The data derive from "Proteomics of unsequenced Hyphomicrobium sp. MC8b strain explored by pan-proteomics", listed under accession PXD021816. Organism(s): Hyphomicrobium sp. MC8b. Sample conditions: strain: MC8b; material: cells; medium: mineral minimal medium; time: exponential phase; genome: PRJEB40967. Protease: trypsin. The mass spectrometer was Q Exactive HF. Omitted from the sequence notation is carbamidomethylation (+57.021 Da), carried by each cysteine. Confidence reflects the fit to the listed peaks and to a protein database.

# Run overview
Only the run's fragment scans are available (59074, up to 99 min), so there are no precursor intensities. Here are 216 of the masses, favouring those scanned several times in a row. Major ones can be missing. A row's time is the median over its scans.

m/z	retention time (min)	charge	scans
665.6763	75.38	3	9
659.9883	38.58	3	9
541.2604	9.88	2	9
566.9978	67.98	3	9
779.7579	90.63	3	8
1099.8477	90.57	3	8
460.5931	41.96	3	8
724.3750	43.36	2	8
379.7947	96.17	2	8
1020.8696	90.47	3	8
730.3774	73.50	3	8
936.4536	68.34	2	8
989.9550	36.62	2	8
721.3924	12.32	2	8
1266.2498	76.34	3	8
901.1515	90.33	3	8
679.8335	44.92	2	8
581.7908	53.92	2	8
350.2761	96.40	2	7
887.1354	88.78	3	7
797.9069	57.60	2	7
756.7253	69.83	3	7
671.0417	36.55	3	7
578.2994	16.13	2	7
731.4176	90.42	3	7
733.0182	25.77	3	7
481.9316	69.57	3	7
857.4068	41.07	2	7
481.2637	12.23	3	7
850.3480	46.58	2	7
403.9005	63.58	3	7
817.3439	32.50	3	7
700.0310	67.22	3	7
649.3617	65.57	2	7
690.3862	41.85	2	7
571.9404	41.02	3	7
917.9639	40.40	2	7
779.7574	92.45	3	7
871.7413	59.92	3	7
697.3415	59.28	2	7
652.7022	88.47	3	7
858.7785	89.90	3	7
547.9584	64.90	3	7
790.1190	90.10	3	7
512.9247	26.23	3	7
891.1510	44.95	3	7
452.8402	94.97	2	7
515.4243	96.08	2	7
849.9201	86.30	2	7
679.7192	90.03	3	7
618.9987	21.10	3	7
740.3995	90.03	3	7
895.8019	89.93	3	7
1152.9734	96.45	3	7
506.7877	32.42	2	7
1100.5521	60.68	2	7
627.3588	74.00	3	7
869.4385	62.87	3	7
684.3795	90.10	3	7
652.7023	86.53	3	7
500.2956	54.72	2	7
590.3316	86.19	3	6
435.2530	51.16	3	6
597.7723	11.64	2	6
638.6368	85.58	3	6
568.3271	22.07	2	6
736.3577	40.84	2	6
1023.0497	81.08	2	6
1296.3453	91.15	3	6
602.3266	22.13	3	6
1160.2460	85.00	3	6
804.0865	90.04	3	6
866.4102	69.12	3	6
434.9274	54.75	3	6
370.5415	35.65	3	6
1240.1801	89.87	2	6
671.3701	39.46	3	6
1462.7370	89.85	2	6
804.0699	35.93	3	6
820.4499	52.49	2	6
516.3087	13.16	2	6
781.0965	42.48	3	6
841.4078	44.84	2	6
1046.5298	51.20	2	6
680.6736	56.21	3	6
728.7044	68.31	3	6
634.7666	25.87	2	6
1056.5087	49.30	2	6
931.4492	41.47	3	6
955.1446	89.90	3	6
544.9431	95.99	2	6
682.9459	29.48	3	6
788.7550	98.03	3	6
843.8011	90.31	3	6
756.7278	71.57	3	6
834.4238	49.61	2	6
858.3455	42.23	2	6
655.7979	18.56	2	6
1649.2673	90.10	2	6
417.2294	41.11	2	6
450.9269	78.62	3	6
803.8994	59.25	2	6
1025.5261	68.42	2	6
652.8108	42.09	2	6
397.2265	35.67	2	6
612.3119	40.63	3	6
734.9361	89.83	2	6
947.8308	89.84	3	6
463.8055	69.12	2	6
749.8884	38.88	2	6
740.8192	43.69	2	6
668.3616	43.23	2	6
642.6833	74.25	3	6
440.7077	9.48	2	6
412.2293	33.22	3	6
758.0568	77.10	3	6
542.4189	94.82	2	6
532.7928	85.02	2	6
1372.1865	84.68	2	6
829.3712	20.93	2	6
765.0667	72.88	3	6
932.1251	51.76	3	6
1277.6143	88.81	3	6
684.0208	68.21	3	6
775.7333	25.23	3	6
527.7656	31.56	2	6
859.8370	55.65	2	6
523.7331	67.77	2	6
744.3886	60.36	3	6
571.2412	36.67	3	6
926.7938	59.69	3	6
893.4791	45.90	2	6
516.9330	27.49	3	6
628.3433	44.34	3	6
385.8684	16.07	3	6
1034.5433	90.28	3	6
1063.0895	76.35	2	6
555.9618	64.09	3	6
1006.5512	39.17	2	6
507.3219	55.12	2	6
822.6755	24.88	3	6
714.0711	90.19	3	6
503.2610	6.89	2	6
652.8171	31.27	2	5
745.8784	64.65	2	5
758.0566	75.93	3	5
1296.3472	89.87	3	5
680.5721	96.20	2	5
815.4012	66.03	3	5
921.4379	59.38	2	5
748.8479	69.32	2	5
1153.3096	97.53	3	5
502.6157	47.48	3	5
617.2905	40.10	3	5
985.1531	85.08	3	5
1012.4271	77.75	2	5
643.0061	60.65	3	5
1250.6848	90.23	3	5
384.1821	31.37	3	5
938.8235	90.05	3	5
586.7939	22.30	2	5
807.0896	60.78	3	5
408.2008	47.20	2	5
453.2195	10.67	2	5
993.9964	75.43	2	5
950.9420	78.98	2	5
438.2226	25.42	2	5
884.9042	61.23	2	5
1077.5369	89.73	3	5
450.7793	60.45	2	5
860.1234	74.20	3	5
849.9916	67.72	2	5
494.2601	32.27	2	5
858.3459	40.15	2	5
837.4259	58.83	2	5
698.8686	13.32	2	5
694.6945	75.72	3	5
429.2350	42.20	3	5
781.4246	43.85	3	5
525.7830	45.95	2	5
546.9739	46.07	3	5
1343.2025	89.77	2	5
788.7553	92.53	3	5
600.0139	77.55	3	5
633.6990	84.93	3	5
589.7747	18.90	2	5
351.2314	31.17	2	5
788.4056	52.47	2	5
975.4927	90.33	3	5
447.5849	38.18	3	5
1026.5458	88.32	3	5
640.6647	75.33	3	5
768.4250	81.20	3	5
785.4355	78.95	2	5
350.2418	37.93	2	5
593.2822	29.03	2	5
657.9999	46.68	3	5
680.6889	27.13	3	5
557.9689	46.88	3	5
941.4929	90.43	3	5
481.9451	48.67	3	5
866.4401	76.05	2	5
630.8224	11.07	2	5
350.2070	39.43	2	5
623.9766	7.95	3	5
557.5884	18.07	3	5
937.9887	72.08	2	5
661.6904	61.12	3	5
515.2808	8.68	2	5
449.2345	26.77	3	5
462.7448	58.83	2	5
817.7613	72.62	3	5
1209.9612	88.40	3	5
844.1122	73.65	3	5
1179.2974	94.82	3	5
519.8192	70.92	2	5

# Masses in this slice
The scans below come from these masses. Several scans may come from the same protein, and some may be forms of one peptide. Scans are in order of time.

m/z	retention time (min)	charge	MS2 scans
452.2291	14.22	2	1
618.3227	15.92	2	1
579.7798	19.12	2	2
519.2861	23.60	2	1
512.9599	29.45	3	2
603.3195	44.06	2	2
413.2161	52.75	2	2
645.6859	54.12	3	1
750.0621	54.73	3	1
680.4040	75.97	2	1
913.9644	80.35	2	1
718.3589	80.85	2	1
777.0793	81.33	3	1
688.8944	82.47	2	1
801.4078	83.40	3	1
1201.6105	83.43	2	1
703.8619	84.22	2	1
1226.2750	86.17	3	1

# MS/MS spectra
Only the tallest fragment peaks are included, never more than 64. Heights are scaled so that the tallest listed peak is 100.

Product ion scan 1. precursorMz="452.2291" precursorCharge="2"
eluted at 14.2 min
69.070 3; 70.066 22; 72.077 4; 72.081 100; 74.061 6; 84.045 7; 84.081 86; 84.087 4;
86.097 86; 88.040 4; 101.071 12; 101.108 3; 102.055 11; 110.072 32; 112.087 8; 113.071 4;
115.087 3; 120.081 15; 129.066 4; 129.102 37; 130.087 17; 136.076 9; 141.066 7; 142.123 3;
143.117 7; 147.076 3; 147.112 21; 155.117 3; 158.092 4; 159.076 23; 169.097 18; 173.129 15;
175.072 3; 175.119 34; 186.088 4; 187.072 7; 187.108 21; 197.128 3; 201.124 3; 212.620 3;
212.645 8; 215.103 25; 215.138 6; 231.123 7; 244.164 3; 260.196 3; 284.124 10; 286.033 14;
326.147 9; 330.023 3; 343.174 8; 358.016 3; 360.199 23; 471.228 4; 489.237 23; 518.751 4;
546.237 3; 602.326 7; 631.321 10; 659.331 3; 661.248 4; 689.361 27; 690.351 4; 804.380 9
Ions assigned:
m/z 175.12: y1+
m/z 360.20: y3+
m/z 489.24: y4+
m/z 602.33: y5+
m/z 689.36: y6+
m/z 804.38: y7+
m/z 215.10: b2+
m/z 158.09: y1-NH3+
m/z 343.17: y3-NH3+
m/z 471.23: y4-H2O+
m/z 284.12: b3-H2O+
m/z 187.11: a2+
m/z 159.08: internal-EG-CO
m/z 173.13: internal-SL-CO
m/z 186.09: internal-GQ
m/z 187.07: internal-EG
m/z 201.12: internal-SL
m/z 72.08: V immonium
m/z 84.05: E-H2O immonium
m/z 86.10: L/I immonium
m/z 88.04: D immonium
m/z 101.07: Q immonium
m/z 102.06: E immonium
m/z 112.09: R-NH3 immonium
Candidate sequences:
1. VDSLEGQR	high
Source protein: Transcription-repair-coupling factor (mfd, A0A1I7NV52, Hyphomicrobium facile)

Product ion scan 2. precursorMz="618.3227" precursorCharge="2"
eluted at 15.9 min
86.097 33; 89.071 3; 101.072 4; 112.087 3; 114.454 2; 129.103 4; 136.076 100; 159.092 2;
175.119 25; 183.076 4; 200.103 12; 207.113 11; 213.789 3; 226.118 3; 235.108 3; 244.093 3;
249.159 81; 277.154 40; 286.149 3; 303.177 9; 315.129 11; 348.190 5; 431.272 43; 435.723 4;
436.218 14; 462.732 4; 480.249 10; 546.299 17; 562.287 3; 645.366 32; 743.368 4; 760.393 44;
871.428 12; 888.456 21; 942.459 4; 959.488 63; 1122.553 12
Ions assigned:
m/z 175.12: y1+
m/z 303.18: y2+
m/z 431.27: y3+
m/z 546.30: y4+
m/z 645.37: y5+
m/z 760.39: y6+
m/z 888.46: y7+
m/z 959.49: y8+
m/z 480.25: y8++
m/z 1122.55: y9+
m/z 277.15: b2+
m/z 348.19: b3+
m/z 286.15: y2-NH3+
m/z 743.37: y6-NH3+
m/z 871.43: y7-NH3+
m/z 435.72: y7-H2O++
m/z 436.22: y7-NH3++
m/z 942.46: y8-NH3+
m/z 249.16: a2+
m/z 200.10: internal-AQ
m/z 207.11: internal-YA-CO
m/z 235.11: internal-YA
m/z 244.09: internal-QD
m/z 315.13: internal-AQD
m/z 86.10: L/I immonium
m/z 101.07: Q immonium
m/z 112.09: R-NH3 immonium
m/z 136.08: Y immonium
Candidate sequences:
1. LYAQDVDKQR	very high
Source protein: Sulfite reductase [NADPH] hemoprotein beta-component (cysI, A0A1I7NVX0, Hyphomicrobium facile)

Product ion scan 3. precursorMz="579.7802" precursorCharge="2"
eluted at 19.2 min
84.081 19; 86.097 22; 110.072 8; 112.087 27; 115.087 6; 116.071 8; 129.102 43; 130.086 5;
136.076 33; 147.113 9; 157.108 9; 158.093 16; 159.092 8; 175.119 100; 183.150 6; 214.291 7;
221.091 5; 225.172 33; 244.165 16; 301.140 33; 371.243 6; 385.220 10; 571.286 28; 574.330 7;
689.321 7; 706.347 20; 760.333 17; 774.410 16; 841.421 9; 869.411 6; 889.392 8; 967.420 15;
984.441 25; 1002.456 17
Ions assigned:
m/z 175.12: y1+
m/z 760.33: y6+
m/z 1002.46: y8+
m/z 706.35: b6+
m/z 869.41: b7+
m/z 984.44: b8+
m/z 157.11: y1-H2O+
m/z 158.09: y1-NH3+
m/z 689.32: b6-NH3+
m/z 967.42: b8-NH3+
m/z 371.24: a3+
m/z 841.42: a7+
m/z 221.09: internal-YG
m/z 86.10: L/I immonium
m/z 112.09: R-NH3 immonium
m/z 136.08: Y immonium
Candidate sequences:
1. RLESYGYDR	very high
Source protein: Transcription-repair-coupling factor (mfd, A0A1I7NV52, Hyphomicrobium facile)

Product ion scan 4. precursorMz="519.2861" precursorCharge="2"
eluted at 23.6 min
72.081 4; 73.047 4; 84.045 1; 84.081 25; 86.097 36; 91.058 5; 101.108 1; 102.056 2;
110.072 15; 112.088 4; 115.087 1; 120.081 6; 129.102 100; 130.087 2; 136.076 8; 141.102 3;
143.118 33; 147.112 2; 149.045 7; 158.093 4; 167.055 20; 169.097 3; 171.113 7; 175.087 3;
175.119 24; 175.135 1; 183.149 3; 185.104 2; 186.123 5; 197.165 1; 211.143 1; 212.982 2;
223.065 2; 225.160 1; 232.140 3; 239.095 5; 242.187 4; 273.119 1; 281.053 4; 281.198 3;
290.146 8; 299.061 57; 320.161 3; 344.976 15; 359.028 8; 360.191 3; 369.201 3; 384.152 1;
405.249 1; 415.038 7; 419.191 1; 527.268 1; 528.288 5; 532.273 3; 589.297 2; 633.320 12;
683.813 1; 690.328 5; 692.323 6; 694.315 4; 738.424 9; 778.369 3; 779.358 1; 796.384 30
Ions assigned:
m/z 175.12: y1+
m/z 290.15: y2+
m/z 419.19: y3+
m/z 532.27: y4+
m/z 633.32: y5+
m/z 796.38: y6+
m/z 242.19: b2+
m/z 405.25: b3+
m/z 158.09: y1-NH3+
m/z 273.12: y2-NH3+
m/z 778.37: y6-H2O+
m/z 779.36: y6-NH3+
m/z 225.16: b2-NH3+
m/z 84.05: E-H2O immonium
m/z 84.08: K-NH3 immonium
m/z 86.10: L/I immonium
m/z 101.11: K immonium
m/z 102.06: E immonium
m/z 112.09: R-NH3 immonium
m/z 136.08: Y immonium
Candidate sequences:
1. LKYTIEDR	very high
Source protein: Sulfite reductase [NADPH] hemoprotein beta-component (cysI, A0A1I7NVX0, Hyphomicrobium facile)

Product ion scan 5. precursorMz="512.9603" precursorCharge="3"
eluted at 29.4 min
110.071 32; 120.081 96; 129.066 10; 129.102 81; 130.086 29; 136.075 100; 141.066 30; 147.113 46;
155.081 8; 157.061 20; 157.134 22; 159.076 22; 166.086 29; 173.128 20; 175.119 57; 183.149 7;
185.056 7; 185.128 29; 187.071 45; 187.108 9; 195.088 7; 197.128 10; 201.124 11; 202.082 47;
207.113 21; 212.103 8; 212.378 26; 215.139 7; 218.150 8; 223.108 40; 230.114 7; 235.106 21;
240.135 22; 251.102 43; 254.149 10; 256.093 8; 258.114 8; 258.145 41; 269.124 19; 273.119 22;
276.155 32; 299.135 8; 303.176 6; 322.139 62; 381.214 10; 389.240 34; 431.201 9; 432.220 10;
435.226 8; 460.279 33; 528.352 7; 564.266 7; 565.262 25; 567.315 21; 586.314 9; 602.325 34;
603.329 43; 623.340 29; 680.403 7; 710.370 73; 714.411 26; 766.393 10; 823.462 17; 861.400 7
Ions assigned: none made
Candidate sequences: no reliable match

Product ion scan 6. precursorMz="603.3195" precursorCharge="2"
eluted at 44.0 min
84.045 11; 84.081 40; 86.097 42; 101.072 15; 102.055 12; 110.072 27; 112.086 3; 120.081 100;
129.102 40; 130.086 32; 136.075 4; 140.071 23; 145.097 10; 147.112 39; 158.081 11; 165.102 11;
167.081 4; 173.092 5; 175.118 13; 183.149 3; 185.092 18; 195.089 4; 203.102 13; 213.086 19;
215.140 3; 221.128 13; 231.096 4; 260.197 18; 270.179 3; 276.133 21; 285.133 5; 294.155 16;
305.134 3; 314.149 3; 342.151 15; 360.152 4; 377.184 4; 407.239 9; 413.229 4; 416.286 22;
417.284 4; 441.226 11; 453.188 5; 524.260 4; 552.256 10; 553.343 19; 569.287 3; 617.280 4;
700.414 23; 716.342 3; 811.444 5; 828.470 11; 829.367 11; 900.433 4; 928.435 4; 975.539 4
Ions assigned:
m/z 147.11: y1+
m/z 260.20: y2+
m/z 416.29: y4+
m/z 553.34: y5+
m/z 700.41: y6+
m/z 828.47: y7+
m/z 975.54: y8+
m/z 231.10: b2+
m/z 129.10: y1-H2O+
m/z 130.09: y1-NH3+
m/z 811.44: y7-NH3+
m/z 213.09: b2-H2O+
m/z 360.15: b3-H2O+
m/z 829.37: b7-H2O+
m/z 928.44: b8-H2O+
m/z 102.06: a1+
m/z 203.10: a2+
m/z 195.09: internal-HG
m/z 270.18: internal-GVI
m/z 276.13: internal-FQ
m/z 285.13: internal-FH
m/z 294.16: internal-HGV
m/z 377.18: internal-TFQ
m/z 407.24: internal-HGVI
m/z 441.23: internal-FHGV
m/z 84.05: E-H2O immonium
m/z 84.08: K-NH3 immonium
m/z 86.10: L/I immonium
m/z 101.07: Q immonium
m/z 110.07: H immonium
m/z 120.08: F immonium
Candidate sequences:
1. ETFQFHGVIK	very high
Source protein: Sulfite reductase [NADPH] hemoprotein beta-component (cysI, A0A1I7NVX0, Hyphomicrobium facile)

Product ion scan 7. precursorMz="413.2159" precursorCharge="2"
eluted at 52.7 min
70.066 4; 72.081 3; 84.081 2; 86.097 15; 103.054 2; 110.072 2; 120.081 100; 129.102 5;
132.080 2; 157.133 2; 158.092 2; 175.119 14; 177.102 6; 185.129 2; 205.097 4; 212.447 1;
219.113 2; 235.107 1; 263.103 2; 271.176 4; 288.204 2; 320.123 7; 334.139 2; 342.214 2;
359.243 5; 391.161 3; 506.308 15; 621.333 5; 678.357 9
Ions assigned:
m/z 175.12: y1+
m/z 288.20: y2+
m/z 359.24: y3+
m/z 506.31: y4+
m/z 621.33: y5+
m/z 678.36: y6+
m/z 205.10: b2+
m/z 320.12: b3+
m/z 158.09: y1-NH3+
m/z 271.18: y2-NH3+
m/z 342.21: y3-NH3+
m/z 177.10: a2+
m/z 157.13: internal-AI-CO
m/z 185.13: internal-AI
m/z 219.11: internal-FA
m/z 235.11: internal-DF-CO
m/z 263.10: internal-DF
m/z 334.14: internal-DFA
m/z 391.16: internal-GDFA
m/z 86.10: L/I immonium
m/z 120.08: F immonium
Candidate sequences:
1. FGDFAIR	very high
Source protein: Sulfite reductase [NADPH] hemoprotein beta-component (cysI, A0A1I7NVX0, Hyphomicrobium facile)

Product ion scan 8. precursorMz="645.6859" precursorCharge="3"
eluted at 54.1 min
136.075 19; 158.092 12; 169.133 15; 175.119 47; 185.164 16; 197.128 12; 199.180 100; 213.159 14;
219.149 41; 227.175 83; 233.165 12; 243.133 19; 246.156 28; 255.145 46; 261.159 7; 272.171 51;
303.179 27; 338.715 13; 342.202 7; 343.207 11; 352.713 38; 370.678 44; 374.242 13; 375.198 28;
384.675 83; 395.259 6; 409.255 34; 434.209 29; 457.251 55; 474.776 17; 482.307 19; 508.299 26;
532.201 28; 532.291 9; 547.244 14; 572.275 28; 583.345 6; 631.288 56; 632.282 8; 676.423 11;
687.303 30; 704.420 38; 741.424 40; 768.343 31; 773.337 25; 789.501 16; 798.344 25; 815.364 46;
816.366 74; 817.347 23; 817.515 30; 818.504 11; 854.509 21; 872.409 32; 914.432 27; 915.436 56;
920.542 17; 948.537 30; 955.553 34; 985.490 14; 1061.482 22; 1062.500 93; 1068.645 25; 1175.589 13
Ions assigned:
m/z 175.12: y1+
m/z 272.17: y2+
m/z 482.31: y4+
m/z 741.42: y7+
m/z 854.51: y8+
m/z 955.55: y9+
m/z 1068.65: y10+
m/z 631.29: b5+
m/z 768.34: b6+
m/z 384.68: b6++
m/z 434.21: b7++
m/z 158.09: y1-NH3+
m/z 255.15: y2-NH3+
Candidate sequences:
1. MREDVHVLTLSATPIPR	very high
Source protein: Transcription-repair-coupling factor (mfd, A0A1I7NV52, Hyphomicrobium facile)

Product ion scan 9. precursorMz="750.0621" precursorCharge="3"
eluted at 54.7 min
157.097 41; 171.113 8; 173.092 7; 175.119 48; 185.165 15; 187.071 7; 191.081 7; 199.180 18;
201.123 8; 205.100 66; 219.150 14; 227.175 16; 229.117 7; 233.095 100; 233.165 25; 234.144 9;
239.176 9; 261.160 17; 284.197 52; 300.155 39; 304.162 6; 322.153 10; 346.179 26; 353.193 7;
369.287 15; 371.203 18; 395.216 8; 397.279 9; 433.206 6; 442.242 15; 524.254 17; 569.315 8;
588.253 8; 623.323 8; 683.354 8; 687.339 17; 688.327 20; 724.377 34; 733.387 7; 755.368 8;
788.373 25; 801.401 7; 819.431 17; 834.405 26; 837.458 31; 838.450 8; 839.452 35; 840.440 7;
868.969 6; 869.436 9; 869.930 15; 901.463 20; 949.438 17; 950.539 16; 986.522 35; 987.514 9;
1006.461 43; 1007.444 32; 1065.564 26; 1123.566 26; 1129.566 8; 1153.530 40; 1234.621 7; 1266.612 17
Ions assigned:
m/z 175.12: y1+
m/z 304.16: y2+
m/z 569.32: y4+
m/z 683.35: y5+
m/z 839.45: y7+
m/z 986.52: y8+
m/z 1123.57: y9+
m/z 755.37: y12++
m/z 171.11: b2+
m/z 284.20: b3+
m/z 397.28: b4+
m/z 733.39: b13++
m/z 1234.62: y10-NH3+
m/z 724.38: b13-H2O++
m/z 369.29: a4+
Candidate sequences:
1. LGLLIIDEEQHFGVNHKER with an M+1 precursor	moderate
2. LGLLIIDEEQ(deam)HFGVNHKER	very low
A deamidated peptide is hard to tell from a heavier isotope of the unmodified one.
Source protein: Transcription-repair-coupling factor (mfd, A0A1I7NV52, Hyphomicrobium facile)

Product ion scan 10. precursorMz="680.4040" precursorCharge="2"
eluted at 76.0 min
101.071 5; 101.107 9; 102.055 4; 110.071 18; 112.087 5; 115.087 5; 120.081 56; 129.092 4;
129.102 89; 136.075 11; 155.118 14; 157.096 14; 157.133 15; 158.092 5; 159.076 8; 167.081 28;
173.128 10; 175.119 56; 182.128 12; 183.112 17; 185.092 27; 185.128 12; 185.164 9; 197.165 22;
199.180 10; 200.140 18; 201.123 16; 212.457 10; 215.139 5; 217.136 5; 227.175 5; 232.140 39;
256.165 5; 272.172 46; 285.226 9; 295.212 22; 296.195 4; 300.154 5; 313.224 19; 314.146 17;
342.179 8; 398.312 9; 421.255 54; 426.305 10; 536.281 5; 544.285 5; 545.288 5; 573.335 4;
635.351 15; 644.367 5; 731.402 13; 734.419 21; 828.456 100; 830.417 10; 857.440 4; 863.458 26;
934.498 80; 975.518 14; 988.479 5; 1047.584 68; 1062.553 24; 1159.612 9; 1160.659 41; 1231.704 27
Ions assigned:
m/z 175.12: y1+
m/z 421.26: y3+
m/z 536.28: y4+
m/z 635.35: y5+
m/z 734.42: y6+
m/z 863.46: y7+
m/z 934.50: y8+
m/z 1047.58: y9+
m/z 1160.66: y10+
m/z 1231.70: y11+
m/z 200.14: b2+
m/z 313.22: b3+
m/z 426.31: b4+
m/z 158.09: y1-NH3+
m/z 182.13: b2-H2O+
m/z 183.11: b2-NH3+
m/z 295.21: b3-H2O+
m/z 296.20: b3-NH3+
m/z 101.11: a1+
m/z 285.23: a3+
m/z 398.31: a4+
m/z 157.13: internal-AI-CO
m/z 185.13: internal-AI
m/z 199.18: internal-IL-CO
m/z 227.18: internal-IL
m/z 300.15: internal-AEV
m/z 102.06: E immonium
m/z 112.09: R-NH3 immonium
m/z 120.08: F immonium
Candidate sequences:
1. KAILAEVVDFVR	very high

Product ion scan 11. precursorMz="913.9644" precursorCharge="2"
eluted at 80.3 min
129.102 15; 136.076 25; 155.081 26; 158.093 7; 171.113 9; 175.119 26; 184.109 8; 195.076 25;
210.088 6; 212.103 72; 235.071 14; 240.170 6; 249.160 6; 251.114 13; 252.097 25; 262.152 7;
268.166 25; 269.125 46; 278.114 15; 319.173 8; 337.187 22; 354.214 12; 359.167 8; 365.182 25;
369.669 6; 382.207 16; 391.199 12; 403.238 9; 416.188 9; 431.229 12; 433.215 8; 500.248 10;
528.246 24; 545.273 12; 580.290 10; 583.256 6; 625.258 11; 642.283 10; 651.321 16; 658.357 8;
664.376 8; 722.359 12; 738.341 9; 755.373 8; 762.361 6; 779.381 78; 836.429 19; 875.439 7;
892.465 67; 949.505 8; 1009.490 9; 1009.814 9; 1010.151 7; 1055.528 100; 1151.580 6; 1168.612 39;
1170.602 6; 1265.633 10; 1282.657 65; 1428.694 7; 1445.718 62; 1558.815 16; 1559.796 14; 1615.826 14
Ions assigned:
m/z 175.12: y1+
m/z 262.15: y2+
m/z 319.17: y3+
m/z 433.22: y4+
m/z 580.29: y5+
m/z 651.32: y6+
m/z 722.36: y7+
m/z 779.38: y8+
m/z 892.47: y9+
m/z 1055.53: y10+
m/z 1168.61: y11+
m/z 1282.66: y12+
m/z 1445.72: y13+
m/z 1558.82: y14+
m/z 1615.83: y15+
m/z 212.10: b2+
m/z 269.13: b3+
m/z 382.21: b4+
m/z 545.27: b5+
m/z 158.09: y1-NH3+
m/z 416.19: y4-NH3+
m/z 762.36: y8-NH3+
m/z 875.44: y9-NH3+
m/z 1151.58: y11-NH3+
m/z 1265.63: y12-NH3+
m/z 1428.69: y13-NH3+
m/z 195.08: b2-NH3+
m/z 251.11: b3-H2O+
m/z 252.10: b3-NH3+
m/z 365.18: b4-NH3+
m/z 528.25: b5-NH3+
m/z 642.28: b6-NH3+
m/z 755.37: b7-NH3+
m/z 184.11: a2+
m/z 354.21: a4+
m/z 155.08: internal-PG
m/z 171.11: internal-GL
m/z 268.17: internal-PGL
m/z 278.11: internal-YN
m/z 391.20: internal-LYN
m/z 431.23: internal-PGLY
m/z 658.36: internal-PGLYNL
m/z 136.08: Y immonium
Candidate sequences:
1. NPGLYNLYLGAAFNGSR	very high
Source protein: Sulfite reductase [NADPH] hemoprotein beta-component (cysI, A0A1I7NVX0, Hyphomicrobium facile)

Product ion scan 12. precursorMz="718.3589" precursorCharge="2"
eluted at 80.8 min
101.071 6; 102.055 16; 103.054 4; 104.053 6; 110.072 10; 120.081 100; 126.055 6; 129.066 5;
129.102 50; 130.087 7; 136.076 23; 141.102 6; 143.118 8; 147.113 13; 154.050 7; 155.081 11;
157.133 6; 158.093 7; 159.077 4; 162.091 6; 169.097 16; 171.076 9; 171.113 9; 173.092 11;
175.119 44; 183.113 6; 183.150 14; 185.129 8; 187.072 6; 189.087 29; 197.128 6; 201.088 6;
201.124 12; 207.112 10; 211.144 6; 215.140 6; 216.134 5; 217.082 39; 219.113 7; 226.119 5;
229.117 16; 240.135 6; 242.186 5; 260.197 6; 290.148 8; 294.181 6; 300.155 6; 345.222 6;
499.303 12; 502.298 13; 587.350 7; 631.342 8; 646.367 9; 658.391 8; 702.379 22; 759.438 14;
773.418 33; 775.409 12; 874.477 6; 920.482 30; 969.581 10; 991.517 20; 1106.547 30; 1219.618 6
Ions assigned:
m/z 175.12: y1+
m/z 290.15: y2+
m/z 502.30: y4+
m/z 631.34: y5+
m/z 702.38: y6+
m/z 773.42: y7+
m/z 920.48: y8+
m/z 991.52: y9+
m/z 1106.55: y10+
m/z 1219.62: y11+
m/z 217.08: b2+
m/z 158.09: y1-NH3+
m/z 189.09: a2+
m/z 159.08: internal-DA-CO
m/z 173.09: internal-AE-CO
m/z 187.07: internal-DA
m/z 201.09: internal-AE
m/z 201.12: internal-ID-CO
m/z 219.11: internal-AF
m/z 229.12: internal-ID
m/z 300.16: internal-IDA
m/z 102.06: E immonium
m/z 120.08: F immonium
Candidate sequences:
1. SEIDAFAAELVDR	very high
Source protein: Transcription-repair-coupling factor (mfd, A0A1I7NV52, Hyphomicrobium facile)
Another precursor seems to contribute: VYGLDNVQAGEMVEFPGGIR, charge 3, m/z 717.69; its peaks: y3+ 345.22, y6+ 646.37, y7+ 775.41, y8+ 874.48

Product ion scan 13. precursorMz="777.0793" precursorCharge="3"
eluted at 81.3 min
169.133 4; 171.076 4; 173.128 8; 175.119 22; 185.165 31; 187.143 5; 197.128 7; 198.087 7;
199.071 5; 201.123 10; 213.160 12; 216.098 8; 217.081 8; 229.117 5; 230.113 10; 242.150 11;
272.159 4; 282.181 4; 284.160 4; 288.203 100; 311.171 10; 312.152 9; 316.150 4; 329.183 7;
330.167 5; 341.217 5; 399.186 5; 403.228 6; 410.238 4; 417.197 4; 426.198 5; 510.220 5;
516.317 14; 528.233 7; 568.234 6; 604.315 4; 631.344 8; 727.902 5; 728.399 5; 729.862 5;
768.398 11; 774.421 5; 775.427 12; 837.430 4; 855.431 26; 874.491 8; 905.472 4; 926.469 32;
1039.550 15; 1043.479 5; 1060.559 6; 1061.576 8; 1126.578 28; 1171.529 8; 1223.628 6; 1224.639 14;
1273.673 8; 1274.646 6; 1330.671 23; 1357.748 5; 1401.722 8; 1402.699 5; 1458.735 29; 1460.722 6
Ions assigned:
m/z 175.12: y1+
m/z 288.20: y2+
m/z 403.23: y3+
m/z 516.32: y4+
m/z 631.34: y5+
m/z 768.40: y6+
m/z 855.43: y7+
m/z 926.47: y8+
m/z 1039.55: y9+
m/z 1126.58: y10+
m/z 1330.67: y12+
m/z 1401.72: y13+
m/z 1458.74: y14+
m/z 729.86: y14++
m/z 213.16: b2+
m/z 341.22: b3+
m/z 837.43: y7-H2O+
m/z 410.24: b4-H2O+
m/z 185.17: a2+
m/z 173.13: internal-SL-CO
m/z 198.09: internal-QS-H2O
m/z 199.07: internal-DT-H2O
m/z 201.12: internal-SL
m/z 216.10: internal-QS
m/z 217.08: internal-DT
m/z 229.12: internal-LD
m/z 242.15: internal-LQ
m/z 272.16: internal-TLG
m/z 311.17: internal-LQS-H2O
m/z 312.15: internal-LDT-H2O
m/z 316.15: internal-SLD
m/z 329.18: internal-LQS
m/z 330.17: internal-LDT
m/z 417.20: internal-SLDT
Candidate sequences:
1. VLQSLDTLGAGFSLASHDLDIR with an M+1 precursor	very high
Source protein: Transcription-repair-coupling factor (mfd, A0A1I7NV52, Hyphomicrobium facile)

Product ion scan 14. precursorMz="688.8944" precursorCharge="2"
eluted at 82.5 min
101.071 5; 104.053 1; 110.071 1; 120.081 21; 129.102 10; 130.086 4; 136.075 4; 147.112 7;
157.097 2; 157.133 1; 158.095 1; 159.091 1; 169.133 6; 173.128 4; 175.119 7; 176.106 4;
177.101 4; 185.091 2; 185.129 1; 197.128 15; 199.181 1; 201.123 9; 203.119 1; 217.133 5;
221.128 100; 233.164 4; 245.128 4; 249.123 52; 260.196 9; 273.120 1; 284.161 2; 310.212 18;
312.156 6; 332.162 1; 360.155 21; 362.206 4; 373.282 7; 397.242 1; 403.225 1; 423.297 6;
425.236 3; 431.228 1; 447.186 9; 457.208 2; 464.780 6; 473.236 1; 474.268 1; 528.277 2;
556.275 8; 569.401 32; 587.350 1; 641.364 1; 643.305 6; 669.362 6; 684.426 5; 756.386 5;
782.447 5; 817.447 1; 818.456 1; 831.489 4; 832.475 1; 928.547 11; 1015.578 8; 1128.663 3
Ions assigned:
m/z 147.11: y1+
m/z 260.20: y2+
m/z 373.28: y3+
m/z 569.40: y5+
m/z 684.43: y6+
m/z 831.49: y7+
m/z 928.55: y8+
m/z 464.78: y8++
m/z 1015.58: y9+
m/z 1128.66: y10+
m/z 249.12: b2+
m/z 362.21: b3+
m/z 129.10: y1-H2O+
m/z 130.09: y1-NH3+
m/z 431.23: b4-H2O+
m/z 528.28: b5-H2O+
m/z 221.13: a2+
m/z 157.10: internal-SP-CO
m/z 169.13: internal-PV-CO
m/z 173.13: internal-IS-CO
m/z 185.09: internal-SP
m/z 197.13: internal-PV
m/z 201.12: internal-IS
m/z 217.13: internal-PF-CO
m/z 245.13: internal-PF
m/z 310.21: internal-PVI
m/z 312.16: internal-DPV
m/z 332.16: internal-SPF
m/z 360.16: internal-PFD
m/z 423.30: internal-PVIL
m/z 425.24: internal-DPVI
m/z 447.19: internal-SPFD
m/z 457.21: internal-PFDP
m/z 556.28: internal-PFDPV
m/z 669.36: internal-PFDPVI
m/z 120.08: F immonium
Candidate sequences:
1. TFISPFDPVILK	very high
Source protein: Transcription-repair-coupling factor (mfd, A0A1I7NV52, Hyphomicrobium facile)

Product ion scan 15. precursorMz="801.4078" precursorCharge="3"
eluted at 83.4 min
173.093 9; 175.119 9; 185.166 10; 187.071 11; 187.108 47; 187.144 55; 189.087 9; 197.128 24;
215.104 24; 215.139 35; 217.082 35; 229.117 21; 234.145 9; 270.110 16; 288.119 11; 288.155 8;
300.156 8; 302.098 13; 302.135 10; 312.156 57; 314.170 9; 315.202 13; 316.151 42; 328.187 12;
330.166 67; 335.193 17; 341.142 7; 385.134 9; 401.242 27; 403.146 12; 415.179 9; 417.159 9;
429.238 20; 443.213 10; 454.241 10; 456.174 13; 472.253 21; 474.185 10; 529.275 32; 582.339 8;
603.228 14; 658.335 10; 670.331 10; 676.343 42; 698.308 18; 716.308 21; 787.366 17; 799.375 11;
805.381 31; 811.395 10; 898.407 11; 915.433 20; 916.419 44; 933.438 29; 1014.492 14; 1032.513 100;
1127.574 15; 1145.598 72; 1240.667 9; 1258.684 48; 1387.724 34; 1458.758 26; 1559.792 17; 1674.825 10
Ions assigned:
m/z 234.15: y2+
m/z 335.19: y3+
m/z 472.25: y4+
m/z 529.28: y5+
m/z 676.34: y6+
m/z 805.38: y7+
m/z 933.44: y8+
m/z 1032.51: y9+
m/z 1145.60: y10+
m/z 1258.68: y11+
m/z 1387.72: y12+
m/z 1458.76: y13+
m/z 1559.79: y14+
m/z 1674.83: y15+
m/z 215.14: b2+
m/z 330.17: b3+
m/z 429.24: b4+
m/z 454.24: y4-H2O+
m/z 658.34: y6-H2O+
m/z 787.37: y7-H2O+
m/z 915.43: y8-H2O+
m/z 916.42: y8-NH3+
m/z 1014.49: y9-H2O+
m/z 1127.57: y10-H2O+
m/z 1240.67: y11-H2O+
m/z 197.13: b2-H2O+
m/z 312.16: b3-H2O+
m/z 187.14: a2+
m/z 401.24: a4+
m/z 173.09: internal-TA
m/z 187.07: internal-DA
m/z 187.11: internal-DV-CO
m/z 189.09: internal-TS
m/z 215.10: internal-DV
m/z 217.08: internal-TD
m/z 229.12: internal-LD
m/z 270.11: internal-ADT-H2O
m/z 288.12: internal-ADT
m/z 300.16: internal-LDA
m/z 302.10: internal-DAD
m/z 302.14: internal-TAE
m/z 314.17: internal-AEL
m/z 316.15: internal-TDV
m/z 328.19: internal-DVL
m/z 403.15: internal-DADT
m/z 417.16: internal-DTAE
m/z 443.21: internal-DVLD
Candidate sequences:
1. ITDVLDADTAELIVQEFGHTSK	very high

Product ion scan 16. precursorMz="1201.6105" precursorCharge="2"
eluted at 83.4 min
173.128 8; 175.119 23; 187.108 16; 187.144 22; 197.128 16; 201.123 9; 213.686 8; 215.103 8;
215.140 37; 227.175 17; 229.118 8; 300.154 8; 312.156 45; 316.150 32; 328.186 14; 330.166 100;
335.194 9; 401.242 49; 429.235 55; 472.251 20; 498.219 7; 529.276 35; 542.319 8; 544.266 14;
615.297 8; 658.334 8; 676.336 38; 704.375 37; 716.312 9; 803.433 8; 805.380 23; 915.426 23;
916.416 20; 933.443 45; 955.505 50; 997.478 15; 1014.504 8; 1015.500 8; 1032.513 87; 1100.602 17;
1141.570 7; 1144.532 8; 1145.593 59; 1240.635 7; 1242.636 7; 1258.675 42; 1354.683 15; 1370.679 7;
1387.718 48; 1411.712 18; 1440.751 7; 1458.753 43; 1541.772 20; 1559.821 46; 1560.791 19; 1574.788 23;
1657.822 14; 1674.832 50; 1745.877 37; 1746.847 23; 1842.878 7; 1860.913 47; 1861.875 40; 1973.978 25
Same neutral mass as scan 15, in a different charge state and at about the same time. The peaks in common include scan 15's y8+, y9+, y10+, y11+, y12+, y13+, y14+ and y15+.
Ions assigned:
m/z 335.19: y3+
m/z 472.25: y4+
m/z 529.28: y5+
m/z 676.34: y6+
m/z 805.38: y7+
m/z 933.44: y8+
m/z 1032.51: y9+
m/z 1145.59: y10+
m/z 1258.68: y11+
m/z 1387.72: y12+
m/z 1458.75: y13+
m/z 1559.82: y14+
m/z 1674.83: y15+
m/z 1745.88: y16+
m/z 1860.91: y17+
m/z 1973.98: y18+
m/z 215.14: b2+
m/z 330.17: b3+
m/z 429.24: b4+
m/z 542.32: b5+
m/z 1015.50: b10+
m/z 1144.53: b11+
m/z 1370.68: b13+
m/z 658.33: y6-H2O+
m/z 915.43: y8-H2O+
m/z 916.42: y8-NH3+
m/z 1014.50: y9-H2O+
m/z 1440.75: y13-H2O+
m/z 1541.77: y14-H2O+
m/z 1657.82: y15-NH3+
m/z 1842.88: y17-H2O+
m/z 197.13: b2-H2O+
m/z 312.16: b3-H2O+
m/z 997.48: b10-H2O+
m/z 187.14: a2+
m/z 401.24: a4+
m/z 187.11: internal-DV-CO
m/z 201.12: internal-LD-CO
m/z 215.10: internal-DV
m/z 227.18: internal-LI
m/z 229.12: internal-LD
m/z 300.15: internal-LDA
m/z 316.15: internal-TDV
m/z 328.19: internal-DVL
Candidate sequences:
1. ITDVLDADTAELIVQEFGHTSK	very high

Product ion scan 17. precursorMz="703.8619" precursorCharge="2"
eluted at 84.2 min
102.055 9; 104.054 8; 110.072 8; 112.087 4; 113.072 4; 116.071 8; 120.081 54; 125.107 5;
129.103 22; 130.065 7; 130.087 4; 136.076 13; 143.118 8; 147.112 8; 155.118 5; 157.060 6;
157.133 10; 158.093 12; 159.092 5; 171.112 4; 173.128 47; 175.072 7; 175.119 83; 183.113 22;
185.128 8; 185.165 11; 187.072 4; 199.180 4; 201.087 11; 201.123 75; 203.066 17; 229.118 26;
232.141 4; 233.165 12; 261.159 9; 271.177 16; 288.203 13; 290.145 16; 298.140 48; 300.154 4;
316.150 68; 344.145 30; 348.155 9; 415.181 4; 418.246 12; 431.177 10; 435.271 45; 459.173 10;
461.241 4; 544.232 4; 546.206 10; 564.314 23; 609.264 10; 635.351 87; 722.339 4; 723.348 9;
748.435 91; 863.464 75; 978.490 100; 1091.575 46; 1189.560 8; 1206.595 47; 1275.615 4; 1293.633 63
Ions assigned:
m/z 175.12: y1+
m/z 288.20: y2+
m/z 435.27: y3+
m/z 564.31: y4+
m/z 635.35: y5+
m/z 748.44: y6+
m/z 863.46: y7+
m/z 978.49: y8+
m/z 1091.58: y9+
m/z 1206.60: y10+
m/z 1293.63: y11+
m/z 201.12: b2+
m/z 316.15: b3+
m/z 158.09: y1-NH3+
m/z 271.18: y2-NH3+
m/z 418.25: y3-NH3+
m/z 1275.62: y11-H2O+
m/z 183.11: b2-H2O+
m/z 298.14: b3-H2O+
m/z 173.13: a2+
m/z 157.13: internal-IA-CO
m/z 175.07: internal-SD-CO
m/z 185.13: internal-IA
m/z 201.09: internal-AE
m/z 203.07: internal-SD
m/z 229.12: internal-DL
m/z 233.17: internal-FL-CO
m/z 261.16: internal-FL
m/z 300.15: internal-DIA
m/z 344.15: internal-DLD
m/z 348.16: internal-AEF
m/z 415.18: internal-DDIA
m/z 431.18: internal-SDLD
m/z 459.17: internal-DLDD
m/z 461.24: internal-IAEF
m/z 102.06: E immonium
m/z 112.09: R-NH3 immonium
m/z 120.08: F immonium
Candidate sequences:
1. ISDLDDIAEFLR	very high
Source protein: a variant or close relative of Transcription-repair-coupling factor (mfd, A0A1I7NV52, Hyphomicrobium facile)

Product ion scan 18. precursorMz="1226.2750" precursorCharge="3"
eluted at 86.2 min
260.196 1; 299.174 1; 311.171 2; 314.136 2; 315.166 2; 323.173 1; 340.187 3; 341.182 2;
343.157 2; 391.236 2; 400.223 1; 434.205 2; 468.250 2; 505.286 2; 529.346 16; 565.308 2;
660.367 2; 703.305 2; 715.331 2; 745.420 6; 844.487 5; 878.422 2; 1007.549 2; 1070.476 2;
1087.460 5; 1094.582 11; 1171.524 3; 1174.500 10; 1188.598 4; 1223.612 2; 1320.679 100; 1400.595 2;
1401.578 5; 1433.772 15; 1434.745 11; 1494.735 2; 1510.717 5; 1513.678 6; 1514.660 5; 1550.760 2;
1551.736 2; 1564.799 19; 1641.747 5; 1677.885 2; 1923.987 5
Ions assigned: none made
Candidate sequences: no reliable match

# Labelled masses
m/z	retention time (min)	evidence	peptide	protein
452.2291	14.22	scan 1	VDSLEGQR	mfd
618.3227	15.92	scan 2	LYAQDVDKQR	cysI
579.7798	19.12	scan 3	RLESYGYDR	mfd
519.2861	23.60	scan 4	LKYTIEDR	cysI
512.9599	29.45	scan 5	not assigned	-
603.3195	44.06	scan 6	ETFQFHGVIK	cysI
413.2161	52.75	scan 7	FGDFAIR	cysI
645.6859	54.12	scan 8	MREDVHVLTLSATPIPR	mfd
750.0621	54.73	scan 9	LGLLIIDEEQHFGVNHKER with an M+1 precursor (uncertain)	mfd
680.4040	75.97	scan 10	KAILAEVVDFVR	-
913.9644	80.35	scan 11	NPGLYNLYLGAAFNGSR	cysI
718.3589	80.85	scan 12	SEIDAFAAELVDR	mfd
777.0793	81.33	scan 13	VLQSLDTLGAGFSLASHDLDIR with an M+1 precursor	mfd
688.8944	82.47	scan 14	TFISPFDPVILK	mfd
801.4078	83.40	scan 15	ITDVLDADTAELIVQEFGHTSK	-
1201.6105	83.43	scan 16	ITDVLDADTAELIVQEFGHTSK	-
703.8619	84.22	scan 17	ISDLDDIAEFLR	a variant or close relative of mfd
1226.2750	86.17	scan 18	not assigned	-

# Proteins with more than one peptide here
- Scans 1, 3, 8, 9, 12, 13, 14 and 17: 8 peptides of Transcription-repair-coupling factor (mfd, A0A1I7NV52, Hyphomicrobium facile) or of its close relatives.
- Scans 2, 4, 6, 7 and 11: 5 peptides of Sulfite reductase [NADPH] hemoprotein beta-component (cysI, A0A1I7NVX0, Hyphomicrobium facile). These scans cover residues 107-116, 302-309, 499-515, 519-528 and 550-556 of its 576 residues.